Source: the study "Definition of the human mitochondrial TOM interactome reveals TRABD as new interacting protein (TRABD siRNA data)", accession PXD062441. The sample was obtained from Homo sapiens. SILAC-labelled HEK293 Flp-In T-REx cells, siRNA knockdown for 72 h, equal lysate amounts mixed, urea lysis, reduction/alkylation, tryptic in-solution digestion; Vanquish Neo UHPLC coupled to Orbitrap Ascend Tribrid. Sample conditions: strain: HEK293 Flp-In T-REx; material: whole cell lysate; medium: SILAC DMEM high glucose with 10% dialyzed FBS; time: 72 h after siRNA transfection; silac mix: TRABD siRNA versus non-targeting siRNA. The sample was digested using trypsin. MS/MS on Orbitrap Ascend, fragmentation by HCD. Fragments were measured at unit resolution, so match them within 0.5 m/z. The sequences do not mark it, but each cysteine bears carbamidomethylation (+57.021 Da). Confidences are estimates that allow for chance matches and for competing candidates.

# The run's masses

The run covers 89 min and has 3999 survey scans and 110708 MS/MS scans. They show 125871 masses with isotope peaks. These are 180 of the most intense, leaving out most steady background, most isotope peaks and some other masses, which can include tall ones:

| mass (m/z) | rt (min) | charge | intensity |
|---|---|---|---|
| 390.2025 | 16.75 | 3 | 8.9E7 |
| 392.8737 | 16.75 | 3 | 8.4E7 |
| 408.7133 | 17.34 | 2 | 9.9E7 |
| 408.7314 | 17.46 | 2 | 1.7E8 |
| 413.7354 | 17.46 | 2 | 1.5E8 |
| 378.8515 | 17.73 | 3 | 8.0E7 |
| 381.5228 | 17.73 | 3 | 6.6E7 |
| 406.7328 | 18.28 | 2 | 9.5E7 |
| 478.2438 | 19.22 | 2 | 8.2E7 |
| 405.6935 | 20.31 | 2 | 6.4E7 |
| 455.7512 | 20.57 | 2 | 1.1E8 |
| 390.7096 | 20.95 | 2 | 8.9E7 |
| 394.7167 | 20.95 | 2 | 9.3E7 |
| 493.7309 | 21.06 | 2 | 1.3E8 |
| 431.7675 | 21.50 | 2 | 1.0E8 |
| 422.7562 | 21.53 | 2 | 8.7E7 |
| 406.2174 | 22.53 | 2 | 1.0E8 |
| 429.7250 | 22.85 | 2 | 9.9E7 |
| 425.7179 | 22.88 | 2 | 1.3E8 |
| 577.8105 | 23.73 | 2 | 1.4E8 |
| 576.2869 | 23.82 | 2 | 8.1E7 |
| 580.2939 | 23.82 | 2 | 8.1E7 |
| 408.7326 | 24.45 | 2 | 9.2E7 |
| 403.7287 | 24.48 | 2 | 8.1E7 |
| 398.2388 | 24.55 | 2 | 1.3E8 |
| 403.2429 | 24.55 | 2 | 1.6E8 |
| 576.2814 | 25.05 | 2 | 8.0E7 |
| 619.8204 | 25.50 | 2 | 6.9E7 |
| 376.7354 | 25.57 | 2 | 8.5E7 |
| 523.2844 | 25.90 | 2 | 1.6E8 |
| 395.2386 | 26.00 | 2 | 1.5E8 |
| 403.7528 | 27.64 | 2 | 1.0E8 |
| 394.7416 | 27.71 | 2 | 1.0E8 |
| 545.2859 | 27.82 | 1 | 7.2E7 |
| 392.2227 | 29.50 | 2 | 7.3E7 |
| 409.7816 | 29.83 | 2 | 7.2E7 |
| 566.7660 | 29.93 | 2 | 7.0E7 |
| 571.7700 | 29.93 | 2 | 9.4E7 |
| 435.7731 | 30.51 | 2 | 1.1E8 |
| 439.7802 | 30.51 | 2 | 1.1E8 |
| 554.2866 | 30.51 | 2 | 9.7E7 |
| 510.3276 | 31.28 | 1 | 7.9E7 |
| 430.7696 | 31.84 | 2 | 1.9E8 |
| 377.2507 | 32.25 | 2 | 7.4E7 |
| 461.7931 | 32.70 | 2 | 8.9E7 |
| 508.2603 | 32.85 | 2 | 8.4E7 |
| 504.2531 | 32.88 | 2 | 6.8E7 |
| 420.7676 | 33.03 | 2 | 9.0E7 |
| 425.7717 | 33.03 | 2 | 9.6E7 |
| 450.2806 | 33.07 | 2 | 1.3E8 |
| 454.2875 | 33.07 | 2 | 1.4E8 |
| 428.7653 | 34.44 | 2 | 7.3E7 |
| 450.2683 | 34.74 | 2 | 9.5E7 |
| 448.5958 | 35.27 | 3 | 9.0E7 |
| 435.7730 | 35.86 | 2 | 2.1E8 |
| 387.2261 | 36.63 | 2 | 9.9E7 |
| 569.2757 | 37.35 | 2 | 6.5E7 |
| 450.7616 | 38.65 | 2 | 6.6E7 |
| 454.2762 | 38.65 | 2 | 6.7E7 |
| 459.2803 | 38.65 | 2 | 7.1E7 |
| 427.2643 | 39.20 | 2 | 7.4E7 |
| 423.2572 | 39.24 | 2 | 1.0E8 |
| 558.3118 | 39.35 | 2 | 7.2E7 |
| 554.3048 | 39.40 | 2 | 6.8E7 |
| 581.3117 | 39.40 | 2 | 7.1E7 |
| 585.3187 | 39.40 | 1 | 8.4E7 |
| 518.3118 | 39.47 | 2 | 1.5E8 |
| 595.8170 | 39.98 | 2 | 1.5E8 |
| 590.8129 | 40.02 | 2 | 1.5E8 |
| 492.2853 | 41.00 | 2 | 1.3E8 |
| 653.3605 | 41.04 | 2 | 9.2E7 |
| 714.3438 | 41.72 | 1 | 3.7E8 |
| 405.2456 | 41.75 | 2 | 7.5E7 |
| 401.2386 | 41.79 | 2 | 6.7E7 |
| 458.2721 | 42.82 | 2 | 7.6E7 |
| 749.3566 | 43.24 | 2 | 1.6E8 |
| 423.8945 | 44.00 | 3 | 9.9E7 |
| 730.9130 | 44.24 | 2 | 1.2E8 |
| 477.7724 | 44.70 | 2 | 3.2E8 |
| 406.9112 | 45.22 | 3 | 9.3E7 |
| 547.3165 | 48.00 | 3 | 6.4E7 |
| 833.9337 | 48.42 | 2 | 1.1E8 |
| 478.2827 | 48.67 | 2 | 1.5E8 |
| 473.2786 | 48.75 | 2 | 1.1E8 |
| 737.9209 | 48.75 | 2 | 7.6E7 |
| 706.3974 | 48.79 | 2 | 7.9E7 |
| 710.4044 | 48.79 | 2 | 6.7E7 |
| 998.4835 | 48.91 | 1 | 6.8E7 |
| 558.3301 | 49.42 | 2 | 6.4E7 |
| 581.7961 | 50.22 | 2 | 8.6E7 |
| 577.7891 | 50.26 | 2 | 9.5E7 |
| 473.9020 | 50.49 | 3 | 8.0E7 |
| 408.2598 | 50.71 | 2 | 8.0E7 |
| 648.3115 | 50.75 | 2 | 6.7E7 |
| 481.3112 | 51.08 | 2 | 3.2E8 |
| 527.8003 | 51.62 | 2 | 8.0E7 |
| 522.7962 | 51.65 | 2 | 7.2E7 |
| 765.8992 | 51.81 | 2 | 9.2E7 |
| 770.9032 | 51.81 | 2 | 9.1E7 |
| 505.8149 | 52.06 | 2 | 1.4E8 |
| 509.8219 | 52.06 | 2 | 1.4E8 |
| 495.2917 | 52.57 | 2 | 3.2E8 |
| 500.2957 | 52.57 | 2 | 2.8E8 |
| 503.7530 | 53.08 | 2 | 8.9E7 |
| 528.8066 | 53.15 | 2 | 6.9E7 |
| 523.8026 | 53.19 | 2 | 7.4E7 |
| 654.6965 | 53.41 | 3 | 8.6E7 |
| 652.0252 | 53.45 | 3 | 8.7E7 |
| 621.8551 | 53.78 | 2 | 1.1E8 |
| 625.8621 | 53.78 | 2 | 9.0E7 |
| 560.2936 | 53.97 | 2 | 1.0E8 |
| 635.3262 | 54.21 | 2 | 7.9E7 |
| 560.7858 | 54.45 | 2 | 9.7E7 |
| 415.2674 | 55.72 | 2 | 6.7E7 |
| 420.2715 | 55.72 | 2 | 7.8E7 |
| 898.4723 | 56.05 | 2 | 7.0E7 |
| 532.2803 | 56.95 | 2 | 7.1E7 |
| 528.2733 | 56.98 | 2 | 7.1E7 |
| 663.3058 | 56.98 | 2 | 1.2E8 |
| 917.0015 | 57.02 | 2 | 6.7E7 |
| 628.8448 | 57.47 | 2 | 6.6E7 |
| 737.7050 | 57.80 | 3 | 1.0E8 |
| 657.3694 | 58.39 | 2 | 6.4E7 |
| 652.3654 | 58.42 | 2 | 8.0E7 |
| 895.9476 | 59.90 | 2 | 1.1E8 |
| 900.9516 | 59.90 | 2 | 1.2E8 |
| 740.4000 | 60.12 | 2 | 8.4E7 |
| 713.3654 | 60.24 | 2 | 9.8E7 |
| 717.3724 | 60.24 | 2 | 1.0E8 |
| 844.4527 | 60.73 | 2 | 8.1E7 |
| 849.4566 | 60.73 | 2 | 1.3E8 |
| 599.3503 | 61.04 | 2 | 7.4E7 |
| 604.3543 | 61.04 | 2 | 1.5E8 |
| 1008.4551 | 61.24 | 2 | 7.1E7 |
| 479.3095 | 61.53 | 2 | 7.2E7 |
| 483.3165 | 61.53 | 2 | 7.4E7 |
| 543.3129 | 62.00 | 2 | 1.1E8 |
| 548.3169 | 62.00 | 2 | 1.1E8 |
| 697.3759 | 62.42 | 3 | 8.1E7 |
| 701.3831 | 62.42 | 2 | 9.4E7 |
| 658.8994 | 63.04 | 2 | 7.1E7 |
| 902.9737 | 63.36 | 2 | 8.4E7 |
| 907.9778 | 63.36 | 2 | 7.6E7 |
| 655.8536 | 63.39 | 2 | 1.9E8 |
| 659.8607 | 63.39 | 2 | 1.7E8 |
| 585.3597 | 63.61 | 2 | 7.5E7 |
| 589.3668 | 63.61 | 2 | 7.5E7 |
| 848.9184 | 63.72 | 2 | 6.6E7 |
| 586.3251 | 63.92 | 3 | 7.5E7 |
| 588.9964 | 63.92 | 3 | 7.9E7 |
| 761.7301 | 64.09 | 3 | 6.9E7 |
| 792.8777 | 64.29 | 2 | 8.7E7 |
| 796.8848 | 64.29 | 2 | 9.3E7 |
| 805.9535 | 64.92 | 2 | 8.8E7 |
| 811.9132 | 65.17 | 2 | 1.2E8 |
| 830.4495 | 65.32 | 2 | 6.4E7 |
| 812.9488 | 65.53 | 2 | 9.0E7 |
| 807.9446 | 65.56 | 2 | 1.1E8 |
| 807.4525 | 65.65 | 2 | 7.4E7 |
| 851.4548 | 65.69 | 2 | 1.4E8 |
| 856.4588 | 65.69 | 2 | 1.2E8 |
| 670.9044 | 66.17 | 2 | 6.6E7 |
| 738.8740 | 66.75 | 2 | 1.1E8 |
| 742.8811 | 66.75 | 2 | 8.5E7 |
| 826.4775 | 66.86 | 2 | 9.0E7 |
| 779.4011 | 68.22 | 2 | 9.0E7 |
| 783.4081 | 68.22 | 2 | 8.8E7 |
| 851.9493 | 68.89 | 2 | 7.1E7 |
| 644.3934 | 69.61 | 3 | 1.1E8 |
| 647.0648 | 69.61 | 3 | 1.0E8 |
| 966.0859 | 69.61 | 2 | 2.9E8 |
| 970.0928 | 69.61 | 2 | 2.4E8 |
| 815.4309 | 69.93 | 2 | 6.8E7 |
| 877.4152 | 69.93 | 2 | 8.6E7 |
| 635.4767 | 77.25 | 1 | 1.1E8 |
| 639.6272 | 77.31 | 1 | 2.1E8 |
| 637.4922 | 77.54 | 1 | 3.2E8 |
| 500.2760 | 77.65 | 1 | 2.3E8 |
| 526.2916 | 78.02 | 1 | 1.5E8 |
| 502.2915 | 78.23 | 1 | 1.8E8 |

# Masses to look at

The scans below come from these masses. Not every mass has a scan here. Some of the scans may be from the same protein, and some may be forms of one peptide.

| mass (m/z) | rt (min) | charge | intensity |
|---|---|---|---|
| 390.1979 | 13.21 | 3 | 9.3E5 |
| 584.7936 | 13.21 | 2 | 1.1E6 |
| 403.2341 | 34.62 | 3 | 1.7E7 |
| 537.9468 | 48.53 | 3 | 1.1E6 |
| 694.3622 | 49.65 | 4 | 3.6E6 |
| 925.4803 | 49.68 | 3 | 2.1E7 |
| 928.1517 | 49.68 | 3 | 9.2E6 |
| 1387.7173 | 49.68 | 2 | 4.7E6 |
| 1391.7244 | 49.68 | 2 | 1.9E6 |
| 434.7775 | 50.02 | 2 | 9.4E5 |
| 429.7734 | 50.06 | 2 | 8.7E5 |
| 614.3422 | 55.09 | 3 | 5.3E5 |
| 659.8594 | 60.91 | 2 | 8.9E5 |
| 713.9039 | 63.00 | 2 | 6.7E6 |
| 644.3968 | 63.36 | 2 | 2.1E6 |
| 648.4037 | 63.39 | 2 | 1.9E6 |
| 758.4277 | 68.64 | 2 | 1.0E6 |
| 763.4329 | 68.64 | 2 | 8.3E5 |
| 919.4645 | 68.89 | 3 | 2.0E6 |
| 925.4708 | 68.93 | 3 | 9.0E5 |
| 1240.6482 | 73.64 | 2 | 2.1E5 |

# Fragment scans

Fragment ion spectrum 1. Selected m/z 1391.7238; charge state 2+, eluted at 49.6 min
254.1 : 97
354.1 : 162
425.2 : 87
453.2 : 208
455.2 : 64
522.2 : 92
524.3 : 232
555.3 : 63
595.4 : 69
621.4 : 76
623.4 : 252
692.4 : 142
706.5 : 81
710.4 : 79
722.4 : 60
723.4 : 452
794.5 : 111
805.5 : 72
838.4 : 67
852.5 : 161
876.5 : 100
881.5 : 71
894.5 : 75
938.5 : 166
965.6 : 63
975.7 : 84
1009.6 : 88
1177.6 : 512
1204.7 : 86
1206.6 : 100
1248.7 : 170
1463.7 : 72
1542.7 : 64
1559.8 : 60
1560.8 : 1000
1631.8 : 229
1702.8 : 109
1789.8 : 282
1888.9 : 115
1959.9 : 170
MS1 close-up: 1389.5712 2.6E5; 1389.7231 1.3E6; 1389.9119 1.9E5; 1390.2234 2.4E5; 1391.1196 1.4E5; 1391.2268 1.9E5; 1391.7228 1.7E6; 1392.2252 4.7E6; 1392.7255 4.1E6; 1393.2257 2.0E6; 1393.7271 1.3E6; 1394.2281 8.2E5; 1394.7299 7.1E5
Best hit: LASVPAGGAVAVSAAPGSAAPAAGSAPAAAEEK(+8.01)
Estimated confidence: 99%
Lower-ranked matches: none
Protein: Large ribosomal subunit protein P2 (RPLP2, P05387)
Peak labels:
b3-H2O 254.1
b6-NH3 522.2
y5 555.3
b9-H2O or y7-NH3 706.5
y7 723.4
y8 794.5
b10-H2O 805.5
b11-H2O 876.5
y9 881.5
b11 894.5
y10 938.5
a12 965.6
b12-H2O 975.7
y11 1009.6
y13 1177.6
b15-H2O 1204.7
y29^2 1206.6
y14 1248.7
y18-H2O 1542.7
y18 1560.8
y19 1631.8
y20 or b21 1702.8
y21 1789.8
y22 1888.9
y23 1959.9

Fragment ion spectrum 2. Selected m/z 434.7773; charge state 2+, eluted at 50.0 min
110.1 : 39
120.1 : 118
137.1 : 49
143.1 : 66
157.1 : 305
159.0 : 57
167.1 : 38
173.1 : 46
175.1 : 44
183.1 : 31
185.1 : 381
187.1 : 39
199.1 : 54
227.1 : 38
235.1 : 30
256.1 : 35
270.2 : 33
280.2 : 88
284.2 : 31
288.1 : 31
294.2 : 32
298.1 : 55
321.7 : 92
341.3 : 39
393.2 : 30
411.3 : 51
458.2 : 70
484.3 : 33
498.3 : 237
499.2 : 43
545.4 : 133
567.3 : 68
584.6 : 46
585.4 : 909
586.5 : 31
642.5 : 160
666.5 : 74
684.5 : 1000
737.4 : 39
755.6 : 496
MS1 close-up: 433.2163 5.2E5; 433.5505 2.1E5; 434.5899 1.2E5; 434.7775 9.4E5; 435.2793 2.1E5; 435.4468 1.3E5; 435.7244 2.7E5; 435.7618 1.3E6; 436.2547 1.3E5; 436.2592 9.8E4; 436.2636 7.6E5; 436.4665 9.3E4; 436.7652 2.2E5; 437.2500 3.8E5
Best hit: LAVSSLLR(+10.01)
Estimated confidence: 99%
Lower-ranked matches: none
Protein: Protein MON2 homolog (MON2, Q7Z3U7)
Peak labels:
a2 157.1
y1 or b2 185.1
a3 256.1
y2-H2O 280.2
b3 284.2
y2 298.1
y3-H2O 393.2
y3 411.3
b5 458.2
y4 498.3
y4 13C 499.2
y5-H2O 567.3
y5 585.4
y5 13C 586.5
y6 684.5
y7-H2O 737.4
y7 755.6

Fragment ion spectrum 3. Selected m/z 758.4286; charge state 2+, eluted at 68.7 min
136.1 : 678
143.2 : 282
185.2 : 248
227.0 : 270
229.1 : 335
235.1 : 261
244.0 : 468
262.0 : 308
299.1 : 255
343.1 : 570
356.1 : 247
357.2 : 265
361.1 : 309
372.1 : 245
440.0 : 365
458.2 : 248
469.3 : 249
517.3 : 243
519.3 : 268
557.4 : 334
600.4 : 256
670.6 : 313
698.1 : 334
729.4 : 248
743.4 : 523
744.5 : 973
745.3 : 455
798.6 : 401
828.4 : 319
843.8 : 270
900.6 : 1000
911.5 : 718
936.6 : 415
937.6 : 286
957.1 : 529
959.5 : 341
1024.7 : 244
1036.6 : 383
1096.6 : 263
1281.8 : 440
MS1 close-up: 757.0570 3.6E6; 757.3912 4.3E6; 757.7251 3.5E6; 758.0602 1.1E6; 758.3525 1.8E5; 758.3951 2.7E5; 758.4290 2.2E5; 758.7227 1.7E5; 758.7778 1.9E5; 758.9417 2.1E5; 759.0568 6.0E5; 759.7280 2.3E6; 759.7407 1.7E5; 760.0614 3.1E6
Best hit: SFQEILQIVSPVR
Estimated confidence: 99%
Lower-ranked matches: none
Protein: Protein MON2 homolog (MON2, Q7Z3U7)
Peak labels:
b2 235.1
y4 458.2
y5 557.4
y6 670.6
y7 798.6
b7-H2O 828.4
y8 911.5
b8 959.5
y9 1024.7
y11 1281.8

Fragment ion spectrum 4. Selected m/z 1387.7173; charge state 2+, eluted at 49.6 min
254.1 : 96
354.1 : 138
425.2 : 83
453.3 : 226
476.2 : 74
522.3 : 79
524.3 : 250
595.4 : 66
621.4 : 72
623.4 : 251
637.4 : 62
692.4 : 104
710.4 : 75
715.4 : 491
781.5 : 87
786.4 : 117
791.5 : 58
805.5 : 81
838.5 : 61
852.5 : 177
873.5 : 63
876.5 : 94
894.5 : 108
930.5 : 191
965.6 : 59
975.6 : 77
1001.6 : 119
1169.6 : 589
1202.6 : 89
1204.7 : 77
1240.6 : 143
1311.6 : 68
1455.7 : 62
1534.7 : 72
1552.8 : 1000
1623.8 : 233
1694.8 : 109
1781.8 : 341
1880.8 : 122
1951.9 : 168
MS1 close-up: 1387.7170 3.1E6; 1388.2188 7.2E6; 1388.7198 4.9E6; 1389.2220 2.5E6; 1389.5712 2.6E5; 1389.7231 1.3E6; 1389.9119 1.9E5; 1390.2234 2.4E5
Relative to scan 1, the neutral mass is about 8.01 Da lighter. The peaks in common include scan 1's b11. Moved by the same mass: scan 1's y7 to 715.4, y8 to 786.4, y9 to 873.5, y10 to 930.5, y11 to 1001.6.
Best hit: LASVPAGGAVAVSAAPGSAAPAAGSAPAAAEEK
Estimated confidence: 99%
Lower-ranked matches: none
Protein: Large ribosomal subunit protein P2 (RPLP2, P05387)
Peak labels:
b3-H2O 254.1
y4 476.2
b6-NH3 522.3
y7 715.4
y8 786.4
b10-H2O 805.5
y9 873.5
b11-H2O 876.5
b11 894.5
y10 930.5
a12 965.6
b12-H2O 975.6
y11 1001.6
y13 1169.6
y29^2 1202.6
b15-H2O 1204.7
y14 1240.6
y15 1311.6
y17 1455.7
y18 1552.8
y19 1623.8
y20 1694.8
y21 1781.8
y22 1880.8
y23 1951.9

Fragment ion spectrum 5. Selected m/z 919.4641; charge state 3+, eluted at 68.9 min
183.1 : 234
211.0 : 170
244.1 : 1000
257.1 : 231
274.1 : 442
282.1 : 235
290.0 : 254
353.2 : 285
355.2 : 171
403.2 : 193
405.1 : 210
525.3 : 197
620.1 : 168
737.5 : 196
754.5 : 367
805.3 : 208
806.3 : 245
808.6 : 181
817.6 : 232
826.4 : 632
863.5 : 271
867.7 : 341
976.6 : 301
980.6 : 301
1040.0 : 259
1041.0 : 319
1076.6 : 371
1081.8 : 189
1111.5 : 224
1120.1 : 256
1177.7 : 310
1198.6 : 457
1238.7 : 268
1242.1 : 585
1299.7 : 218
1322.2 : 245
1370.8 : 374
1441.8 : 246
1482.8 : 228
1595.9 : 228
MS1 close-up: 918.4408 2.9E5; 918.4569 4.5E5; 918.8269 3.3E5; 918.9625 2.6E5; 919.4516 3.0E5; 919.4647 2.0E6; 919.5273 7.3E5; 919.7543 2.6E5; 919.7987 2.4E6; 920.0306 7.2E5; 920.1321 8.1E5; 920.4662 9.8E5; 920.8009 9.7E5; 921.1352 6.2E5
Best hit: ICEDSAEILDSDVLDRPLNIMIPK
Estimated confidence: 90%
Lower-ranked matches: none
Protein: Transportin-1 (TNPO1, Q92973)
Peak labels:
y2 244.1
b2 274.1
b3 403.2
b7 805.3
y14^2 806.3
y15^2 863.5
y17^2 976.6
y18^2 1041.0
y19^2 1076.6
y9 1081.8
y20^2 1120.1
y21^2 1177.7
y22^2 1242.1
y23^2 1322.2

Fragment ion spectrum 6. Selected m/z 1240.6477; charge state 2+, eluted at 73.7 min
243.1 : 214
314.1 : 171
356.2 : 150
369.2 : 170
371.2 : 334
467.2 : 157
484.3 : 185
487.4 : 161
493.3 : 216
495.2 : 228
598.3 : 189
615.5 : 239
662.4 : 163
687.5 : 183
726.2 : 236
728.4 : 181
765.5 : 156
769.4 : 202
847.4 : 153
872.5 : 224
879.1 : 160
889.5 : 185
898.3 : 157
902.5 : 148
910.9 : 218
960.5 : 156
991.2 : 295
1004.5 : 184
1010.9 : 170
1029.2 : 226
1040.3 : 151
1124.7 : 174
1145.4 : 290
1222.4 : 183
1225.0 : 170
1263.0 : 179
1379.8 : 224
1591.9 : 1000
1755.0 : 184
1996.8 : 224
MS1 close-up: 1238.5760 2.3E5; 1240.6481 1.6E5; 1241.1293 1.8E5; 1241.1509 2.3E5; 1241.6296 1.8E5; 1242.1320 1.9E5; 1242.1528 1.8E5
Best hit: LEQLNQYPDFNNYLIFVLTK(+8.01)
Estimated confidence: 99%
Lower-ranked matches: none
Protein: Transportin-1 (TNPO1, Q92973)
Peak labels:
b2 243.1
y3 369.2
b3 371.2
b4-NH3 467.2
b4 484.3
b5 598.3
y5 615.5
y6 728.4
b7-NH3 872.5
b7 889.5
y8 1004.5
y11 1379.8
y13 1591.9
y14 1755.0

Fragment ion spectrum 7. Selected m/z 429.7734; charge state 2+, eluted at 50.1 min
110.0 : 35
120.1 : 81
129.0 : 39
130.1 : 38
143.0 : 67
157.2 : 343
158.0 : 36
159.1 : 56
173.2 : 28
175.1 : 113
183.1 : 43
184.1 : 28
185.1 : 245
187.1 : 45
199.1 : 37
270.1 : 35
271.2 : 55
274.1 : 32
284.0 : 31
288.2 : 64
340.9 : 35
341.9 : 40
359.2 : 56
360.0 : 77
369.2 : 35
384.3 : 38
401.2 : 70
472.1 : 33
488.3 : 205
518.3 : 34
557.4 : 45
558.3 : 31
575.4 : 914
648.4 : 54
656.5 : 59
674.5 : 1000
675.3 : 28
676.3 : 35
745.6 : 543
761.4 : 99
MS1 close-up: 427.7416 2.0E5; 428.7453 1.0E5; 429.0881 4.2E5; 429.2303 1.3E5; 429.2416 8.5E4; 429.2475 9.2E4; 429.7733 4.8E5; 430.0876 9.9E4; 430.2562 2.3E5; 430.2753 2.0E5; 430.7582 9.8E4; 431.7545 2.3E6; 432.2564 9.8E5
Relative to scan 2, this peptide measures about 10.01 Da lighter. Moved by the same mass: scan 2's y2 to 288.2, y3 to 401.2, y4 to 488.3, y5 to 575.4, y6 to 674.5.
Best hit: LAVSSLLR
Estimated confidence: 99%
Lower-ranked matches: none
Protein: Protein MON2 homolog (MON2, Q7Z3U7)
Peak labels:
a2 157.2
y1 175.1
b2 185.1
y2-NH3 271.2
y2 288.2
y3-NH3 384.3
y3 401.2
y4 488.3
y5-H2O 557.4
y5 575.4
y6 674.5
y6 13C 675.3
y7 745.6

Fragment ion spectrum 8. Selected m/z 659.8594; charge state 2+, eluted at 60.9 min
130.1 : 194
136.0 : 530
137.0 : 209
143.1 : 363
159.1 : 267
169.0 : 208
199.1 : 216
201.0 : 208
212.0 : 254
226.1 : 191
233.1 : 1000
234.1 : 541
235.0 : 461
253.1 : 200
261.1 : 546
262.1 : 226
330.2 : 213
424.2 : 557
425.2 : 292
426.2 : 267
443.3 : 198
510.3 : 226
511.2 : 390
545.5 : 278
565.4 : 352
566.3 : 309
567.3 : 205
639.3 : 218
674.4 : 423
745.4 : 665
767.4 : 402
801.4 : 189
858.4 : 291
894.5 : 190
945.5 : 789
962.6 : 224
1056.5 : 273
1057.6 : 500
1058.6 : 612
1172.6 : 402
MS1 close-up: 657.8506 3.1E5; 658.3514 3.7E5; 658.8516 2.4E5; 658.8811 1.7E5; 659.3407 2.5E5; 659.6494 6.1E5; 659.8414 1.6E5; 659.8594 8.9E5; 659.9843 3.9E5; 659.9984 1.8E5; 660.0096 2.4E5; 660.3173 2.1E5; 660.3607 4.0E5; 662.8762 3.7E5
Best hit: FILSIAYSPDGK(+8.01)
Estimated confidence: 99%
Lower-ranked matches: none
Protein: Superkiller complex protein 8 (SKIC8, Q9GZS3)
Peak labels:
imm(Y) 136.0
y2 212.0
a2 233.1
b2 261.1
y4 424.2
b4-H2O 443.3
y5 511.2
y6 674.4
y7 745.4
y8 858.4
y9 945.5
y10 1058.6

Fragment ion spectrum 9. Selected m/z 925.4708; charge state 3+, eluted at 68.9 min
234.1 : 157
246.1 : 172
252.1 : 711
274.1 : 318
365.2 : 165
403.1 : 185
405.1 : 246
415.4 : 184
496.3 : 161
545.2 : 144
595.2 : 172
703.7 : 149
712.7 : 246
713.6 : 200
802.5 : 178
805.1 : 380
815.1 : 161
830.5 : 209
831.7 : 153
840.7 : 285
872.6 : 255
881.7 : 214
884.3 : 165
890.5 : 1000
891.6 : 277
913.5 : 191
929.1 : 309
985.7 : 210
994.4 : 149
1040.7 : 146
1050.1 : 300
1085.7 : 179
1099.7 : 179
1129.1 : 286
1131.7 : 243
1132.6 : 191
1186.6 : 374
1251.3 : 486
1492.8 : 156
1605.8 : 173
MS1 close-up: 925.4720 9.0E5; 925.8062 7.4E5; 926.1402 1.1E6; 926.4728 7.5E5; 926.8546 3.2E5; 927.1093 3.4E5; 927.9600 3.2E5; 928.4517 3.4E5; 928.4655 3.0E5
Compared with scan 5, this peptide measures about 18.02 Da heavier. The peaks in common include scan 5's b2, b3 and b7. Moved by the same mass, divided by the ion's charge: that scan's y9 to 1099.7, y14^2 to 815.1, y15^2 to 872.6, y17^2 to 985.7, y18^2 to 1050.1.
Best hit: ICEDSAEILDSDVLDR(+10.01)PLNIMIPK(+8.01)
Estimated confidence: 99%
Lower-ranked matches: none
Protein: Transportin-1 (TNPO1, Q92973)
Peak labels:
y2-H2O 234.1
a2 246.1
y2 252.1
b2 274.1
y3 365.2
b3 403.1
y4 496.3
b7 805.1
y14^2 815.1
y15^2 872.6
y16^2 929.1
y17^2 985.7
y18^2 1050.1
y19^2 1085.7
y9 1099.7
y20^2 1129.1
y21^2 1186.6
y22^2 1251.3

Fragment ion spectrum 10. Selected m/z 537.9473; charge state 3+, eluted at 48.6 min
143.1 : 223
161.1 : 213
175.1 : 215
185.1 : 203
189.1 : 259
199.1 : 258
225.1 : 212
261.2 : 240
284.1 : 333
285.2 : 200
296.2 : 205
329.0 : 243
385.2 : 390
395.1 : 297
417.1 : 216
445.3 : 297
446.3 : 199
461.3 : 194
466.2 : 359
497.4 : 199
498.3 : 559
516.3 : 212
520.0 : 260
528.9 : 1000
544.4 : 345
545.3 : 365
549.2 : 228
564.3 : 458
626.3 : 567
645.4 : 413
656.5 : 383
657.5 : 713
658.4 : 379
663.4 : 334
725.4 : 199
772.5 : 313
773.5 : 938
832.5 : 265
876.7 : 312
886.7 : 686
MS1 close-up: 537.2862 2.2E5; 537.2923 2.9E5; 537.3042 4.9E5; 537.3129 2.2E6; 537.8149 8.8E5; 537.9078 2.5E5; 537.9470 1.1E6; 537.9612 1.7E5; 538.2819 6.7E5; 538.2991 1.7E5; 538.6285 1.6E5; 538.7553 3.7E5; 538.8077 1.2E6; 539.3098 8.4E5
Best hit: SHAVACVNQFIISR(+10.01)
Estimated confidence: 99%
Lower-ranked matches: none
Protein: Transportin-1 (TNPO1, Q92973)
Peak labels:
y1 185.1
b2 225.1
b3 296.2
y3 385.2
b4 395.1
b5 466.2
y4 498.3
b10-NH3^2 or b10-H2O^2 549.2
b6 626.3
y5 645.4
b7 725.4
y6 773.5

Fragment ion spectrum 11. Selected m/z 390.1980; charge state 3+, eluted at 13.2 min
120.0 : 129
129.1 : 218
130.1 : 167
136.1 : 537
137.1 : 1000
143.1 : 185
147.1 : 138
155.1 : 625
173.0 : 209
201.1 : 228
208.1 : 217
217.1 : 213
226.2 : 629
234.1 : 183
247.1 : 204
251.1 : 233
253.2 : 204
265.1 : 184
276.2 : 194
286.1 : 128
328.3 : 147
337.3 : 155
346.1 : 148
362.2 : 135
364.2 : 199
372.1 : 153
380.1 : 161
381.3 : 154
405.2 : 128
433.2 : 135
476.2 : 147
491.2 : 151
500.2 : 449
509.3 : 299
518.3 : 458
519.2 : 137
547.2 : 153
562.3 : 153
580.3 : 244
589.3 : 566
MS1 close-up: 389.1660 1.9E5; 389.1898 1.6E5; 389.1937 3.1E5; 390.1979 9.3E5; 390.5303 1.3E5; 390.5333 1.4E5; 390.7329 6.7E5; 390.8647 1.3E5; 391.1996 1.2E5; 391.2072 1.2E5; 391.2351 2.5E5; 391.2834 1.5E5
Best hit: NK(+8.01)EEAAEYAK(+8.01)
Estimated confidence: 99%
Lower-ranked matches: none
Protein: Small ribosomal subunit protein eS6 (RPS6, P62753)
Peak labels:
imm(Y) 136.1
y1-H2O 137.1
y1 155.1
y2 226.2
b2-NH3 234.1
b3-H2O 362.2
b3 380.1
y4-H2O 500.2
b4 509.3
y4 518.3
y4 13C 519.2
b5-H2O 562.3
b5 580.3
y5 589.3

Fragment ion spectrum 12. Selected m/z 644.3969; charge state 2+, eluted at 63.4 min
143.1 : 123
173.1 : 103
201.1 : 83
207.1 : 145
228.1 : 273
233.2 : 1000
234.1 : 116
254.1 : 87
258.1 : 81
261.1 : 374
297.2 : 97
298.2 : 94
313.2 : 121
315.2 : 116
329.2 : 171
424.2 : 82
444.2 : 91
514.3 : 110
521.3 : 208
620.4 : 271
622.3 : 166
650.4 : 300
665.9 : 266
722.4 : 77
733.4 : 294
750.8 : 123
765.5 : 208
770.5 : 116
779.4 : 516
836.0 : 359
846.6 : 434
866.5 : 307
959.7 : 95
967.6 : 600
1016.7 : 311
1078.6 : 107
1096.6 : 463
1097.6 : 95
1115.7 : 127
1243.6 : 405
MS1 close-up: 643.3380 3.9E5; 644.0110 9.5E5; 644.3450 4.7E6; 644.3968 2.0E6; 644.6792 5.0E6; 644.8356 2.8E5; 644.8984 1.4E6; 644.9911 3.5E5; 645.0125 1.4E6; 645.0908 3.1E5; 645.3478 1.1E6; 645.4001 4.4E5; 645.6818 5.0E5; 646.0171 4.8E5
Best hit: ATVGILITTIASK
Estimated confidence: 99%
Lower-ranked matches: none
Protein: Transportin-1 (TNPO1, Q92973)
Peak labels:
b2 173.1
y2 234.1
b3-H2O 254.1
b4 329.2
b5-H2O 424.2
y6 620.4
b7-H2O 650.4
y7 733.4
y8 846.6
y9 959.7
y10 1016.7
y11 1115.7

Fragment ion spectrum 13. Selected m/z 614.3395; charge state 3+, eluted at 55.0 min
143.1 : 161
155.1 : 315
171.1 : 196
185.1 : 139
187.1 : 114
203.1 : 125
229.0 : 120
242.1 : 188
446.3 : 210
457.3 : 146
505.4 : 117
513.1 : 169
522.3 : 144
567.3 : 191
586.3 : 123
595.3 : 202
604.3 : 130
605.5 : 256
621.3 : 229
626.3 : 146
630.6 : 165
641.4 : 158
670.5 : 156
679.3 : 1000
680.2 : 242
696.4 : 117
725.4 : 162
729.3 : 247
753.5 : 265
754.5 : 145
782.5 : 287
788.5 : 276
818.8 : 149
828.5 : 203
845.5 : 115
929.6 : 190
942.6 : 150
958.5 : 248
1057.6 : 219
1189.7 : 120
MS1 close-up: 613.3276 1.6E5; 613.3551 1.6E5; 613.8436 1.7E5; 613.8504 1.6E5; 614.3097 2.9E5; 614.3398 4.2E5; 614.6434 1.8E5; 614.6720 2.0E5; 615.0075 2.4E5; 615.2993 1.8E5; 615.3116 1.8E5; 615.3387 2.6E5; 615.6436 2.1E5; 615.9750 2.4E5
Best hit: GVLDVPACQIAIR(+10.01)PEGK(+8.01)
Estimated confidence: 98%
Lower-ranked matches: none
Protein: 1-phosphatidylinositol 4,5-bisphosphate phosphodiesterase gamma-1 (PLCG1, P19174)
Peak labels:
y1 155.1
y3^2 171.1
a3 242.1
y5-H2O or y10-H2O^2 586.3
y10^2 595.3
y5 604.3
y12-H2O^2 670.5
y12^2 679.3
y13^2 729.3
y7 788.5
y10 1189.7

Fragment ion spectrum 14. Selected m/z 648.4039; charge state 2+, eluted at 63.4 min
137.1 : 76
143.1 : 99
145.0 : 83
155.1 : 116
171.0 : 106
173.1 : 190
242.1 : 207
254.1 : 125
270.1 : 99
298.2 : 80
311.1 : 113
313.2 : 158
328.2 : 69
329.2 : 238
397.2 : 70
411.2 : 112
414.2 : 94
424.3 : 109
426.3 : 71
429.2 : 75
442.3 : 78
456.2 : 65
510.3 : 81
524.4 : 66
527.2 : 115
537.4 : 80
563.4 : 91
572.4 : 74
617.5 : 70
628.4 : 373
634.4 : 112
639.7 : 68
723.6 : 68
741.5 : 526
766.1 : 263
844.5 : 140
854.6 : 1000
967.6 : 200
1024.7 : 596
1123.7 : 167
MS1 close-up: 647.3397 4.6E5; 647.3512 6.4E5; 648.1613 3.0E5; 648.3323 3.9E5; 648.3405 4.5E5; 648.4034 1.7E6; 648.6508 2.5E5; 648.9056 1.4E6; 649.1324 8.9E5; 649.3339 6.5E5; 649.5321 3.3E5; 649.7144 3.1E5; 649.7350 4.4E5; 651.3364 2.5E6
Compared with scan 12, this peptide measures about 8.01 Da heavier. Shared peaks include that scan's b2 and b4. Shifted by that mass: scan 12's y2 to 242.1, y6 to 628.4, y7 to 741.5, y8 to 854.6, y9 to 967.6.
Best hit: ATVGILITTIASK(+8.01)
Estimated confidence: 99%
Lower-ranked matches: none
Protein: Transportin-1 (TNPO1, Q92973)
Peak labels:
y1-H2O 137.1
a2 145.0
b2-H2O or y1 155.1
b2 173.1
y2 242.1
b3-H2O 254.1
b4-H2O 311.1
y3 313.2
b4 329.2
a5 414.2
b5-H2O 424.3
y4 426.3
b5 442.3
y5-NH3 510.3
y5 527.2
b6-H2O 537.4
y6 628.4
y7-H2O 723.6
y7 741.5
y8 854.6
y9 967.6
y10 1024.7
y11 1123.7

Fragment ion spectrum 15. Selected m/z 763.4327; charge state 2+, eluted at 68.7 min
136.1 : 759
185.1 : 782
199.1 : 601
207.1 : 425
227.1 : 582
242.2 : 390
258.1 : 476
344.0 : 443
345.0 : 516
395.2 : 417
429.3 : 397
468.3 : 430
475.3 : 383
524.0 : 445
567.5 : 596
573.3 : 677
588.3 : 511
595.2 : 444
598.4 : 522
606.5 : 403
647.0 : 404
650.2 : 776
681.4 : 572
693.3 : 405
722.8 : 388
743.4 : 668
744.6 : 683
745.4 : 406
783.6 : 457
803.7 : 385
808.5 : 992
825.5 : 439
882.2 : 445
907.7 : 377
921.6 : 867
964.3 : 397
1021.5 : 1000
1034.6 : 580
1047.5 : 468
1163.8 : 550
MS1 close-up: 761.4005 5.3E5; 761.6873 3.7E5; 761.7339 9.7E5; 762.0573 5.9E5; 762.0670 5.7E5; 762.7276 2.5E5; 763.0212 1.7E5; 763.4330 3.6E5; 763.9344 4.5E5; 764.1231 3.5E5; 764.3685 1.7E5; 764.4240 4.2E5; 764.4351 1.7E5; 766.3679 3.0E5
Relative to scan 3, this peptide measures about 10.01 Da heavier. Shifted by that mass: scan 3's y4 to 468.3, y5 to 567.5, y7 to 808.5, y8 to 921.6, y9 to 1034.6.
Best hit: SFQEILQIVSPVR(+10.01)
Estimated confidence: 99%
Lower-ranked matches: none
Protein: Protein MON2 homolog (MON2, Q7Z3U7)
Peak labels:
y1 185.1
a2 207.1
y4 468.3
y5 567.5
b5-NH3 588.3
y7 808.5
y8 921.6
y9 1034.6
y10 1163.8

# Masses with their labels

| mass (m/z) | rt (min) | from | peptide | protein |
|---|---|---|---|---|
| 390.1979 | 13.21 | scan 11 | NK(+8.01)EEAAEYAK(+8.01) | RPS6 |
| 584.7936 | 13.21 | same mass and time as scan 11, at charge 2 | NK(+8.01)EEAAEYAK(+8.01) | RPS6 |
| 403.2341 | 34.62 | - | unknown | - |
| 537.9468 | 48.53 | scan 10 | SHAVACVNQFIISR(+10.01) | TNPO1 |
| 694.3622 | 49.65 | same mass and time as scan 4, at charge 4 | LASVPAGGAVAVSAAPGSAAPAAGSAPAAAEEK | RPLP2 |
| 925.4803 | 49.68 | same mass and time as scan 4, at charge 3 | LASVPAGGAVAVSAAPGSAAPAAGSAPAAAEEK | RPLP2 |
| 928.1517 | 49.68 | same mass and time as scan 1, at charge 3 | LASVPAGGAVAVSAAPGSAAPAAGSAPAAAEEK(+8.01) | RPLP2 |
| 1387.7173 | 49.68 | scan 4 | LASVPAGGAVAVSAAPGSAAPAAGSAPAAAEEK | RPLP2 |
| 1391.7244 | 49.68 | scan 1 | LASVPAGGAVAVSAAPGSAAPAAGSAPAAAEEK(+8.01) | RPLP2 |
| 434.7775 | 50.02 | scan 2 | LAVSSLLR(+10.01) | MON2 |
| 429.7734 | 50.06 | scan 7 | LAVSSLLR | MON2 |
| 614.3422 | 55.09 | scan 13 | GVLDVPACQIAIR(+10.01)PEGK(+8.01) | PLCG1 |
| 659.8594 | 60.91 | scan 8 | FILSIAYSPDGK(+8.01) | SKIC8 |
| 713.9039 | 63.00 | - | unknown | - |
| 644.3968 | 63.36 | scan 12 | ATVGILITTIASK | TNPO1 |
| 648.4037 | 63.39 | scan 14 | ATVGILITTIASK(+8.01) | TNPO1 |
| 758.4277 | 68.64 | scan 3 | SFQEILQIVSPVR | MON2 |
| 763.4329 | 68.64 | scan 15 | SFQEILQIVSPVR(+10.01) | MON2 |
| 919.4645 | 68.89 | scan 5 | ICEDSAEILDSDVLDRPLNIMIPK | TNPO1 |
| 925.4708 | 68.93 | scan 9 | ICEDSAEILDSDVLDR(+10.01)PLNIMIPK(+8.01) | TNPO1 |
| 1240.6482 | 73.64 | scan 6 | LEQLNQYPDFNNYLIFVLTK(+8.01) | TNPO1 |

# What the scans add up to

- Scans 2, 3, 7 and 15: 2 peptides of Protein MON2 homolog (MON2, Q7Z3U7). These scans cover residues 1168-1180 and 1461-1468 of its 1717 residues.
- Scans 5, 6, 9, 10, 12 and 14: 4 peptides of Transportin-1 (TNPO1, Q92973). These scans cover residues 45-64, 116-128, 163-186 and 200-213 of its 898 residues.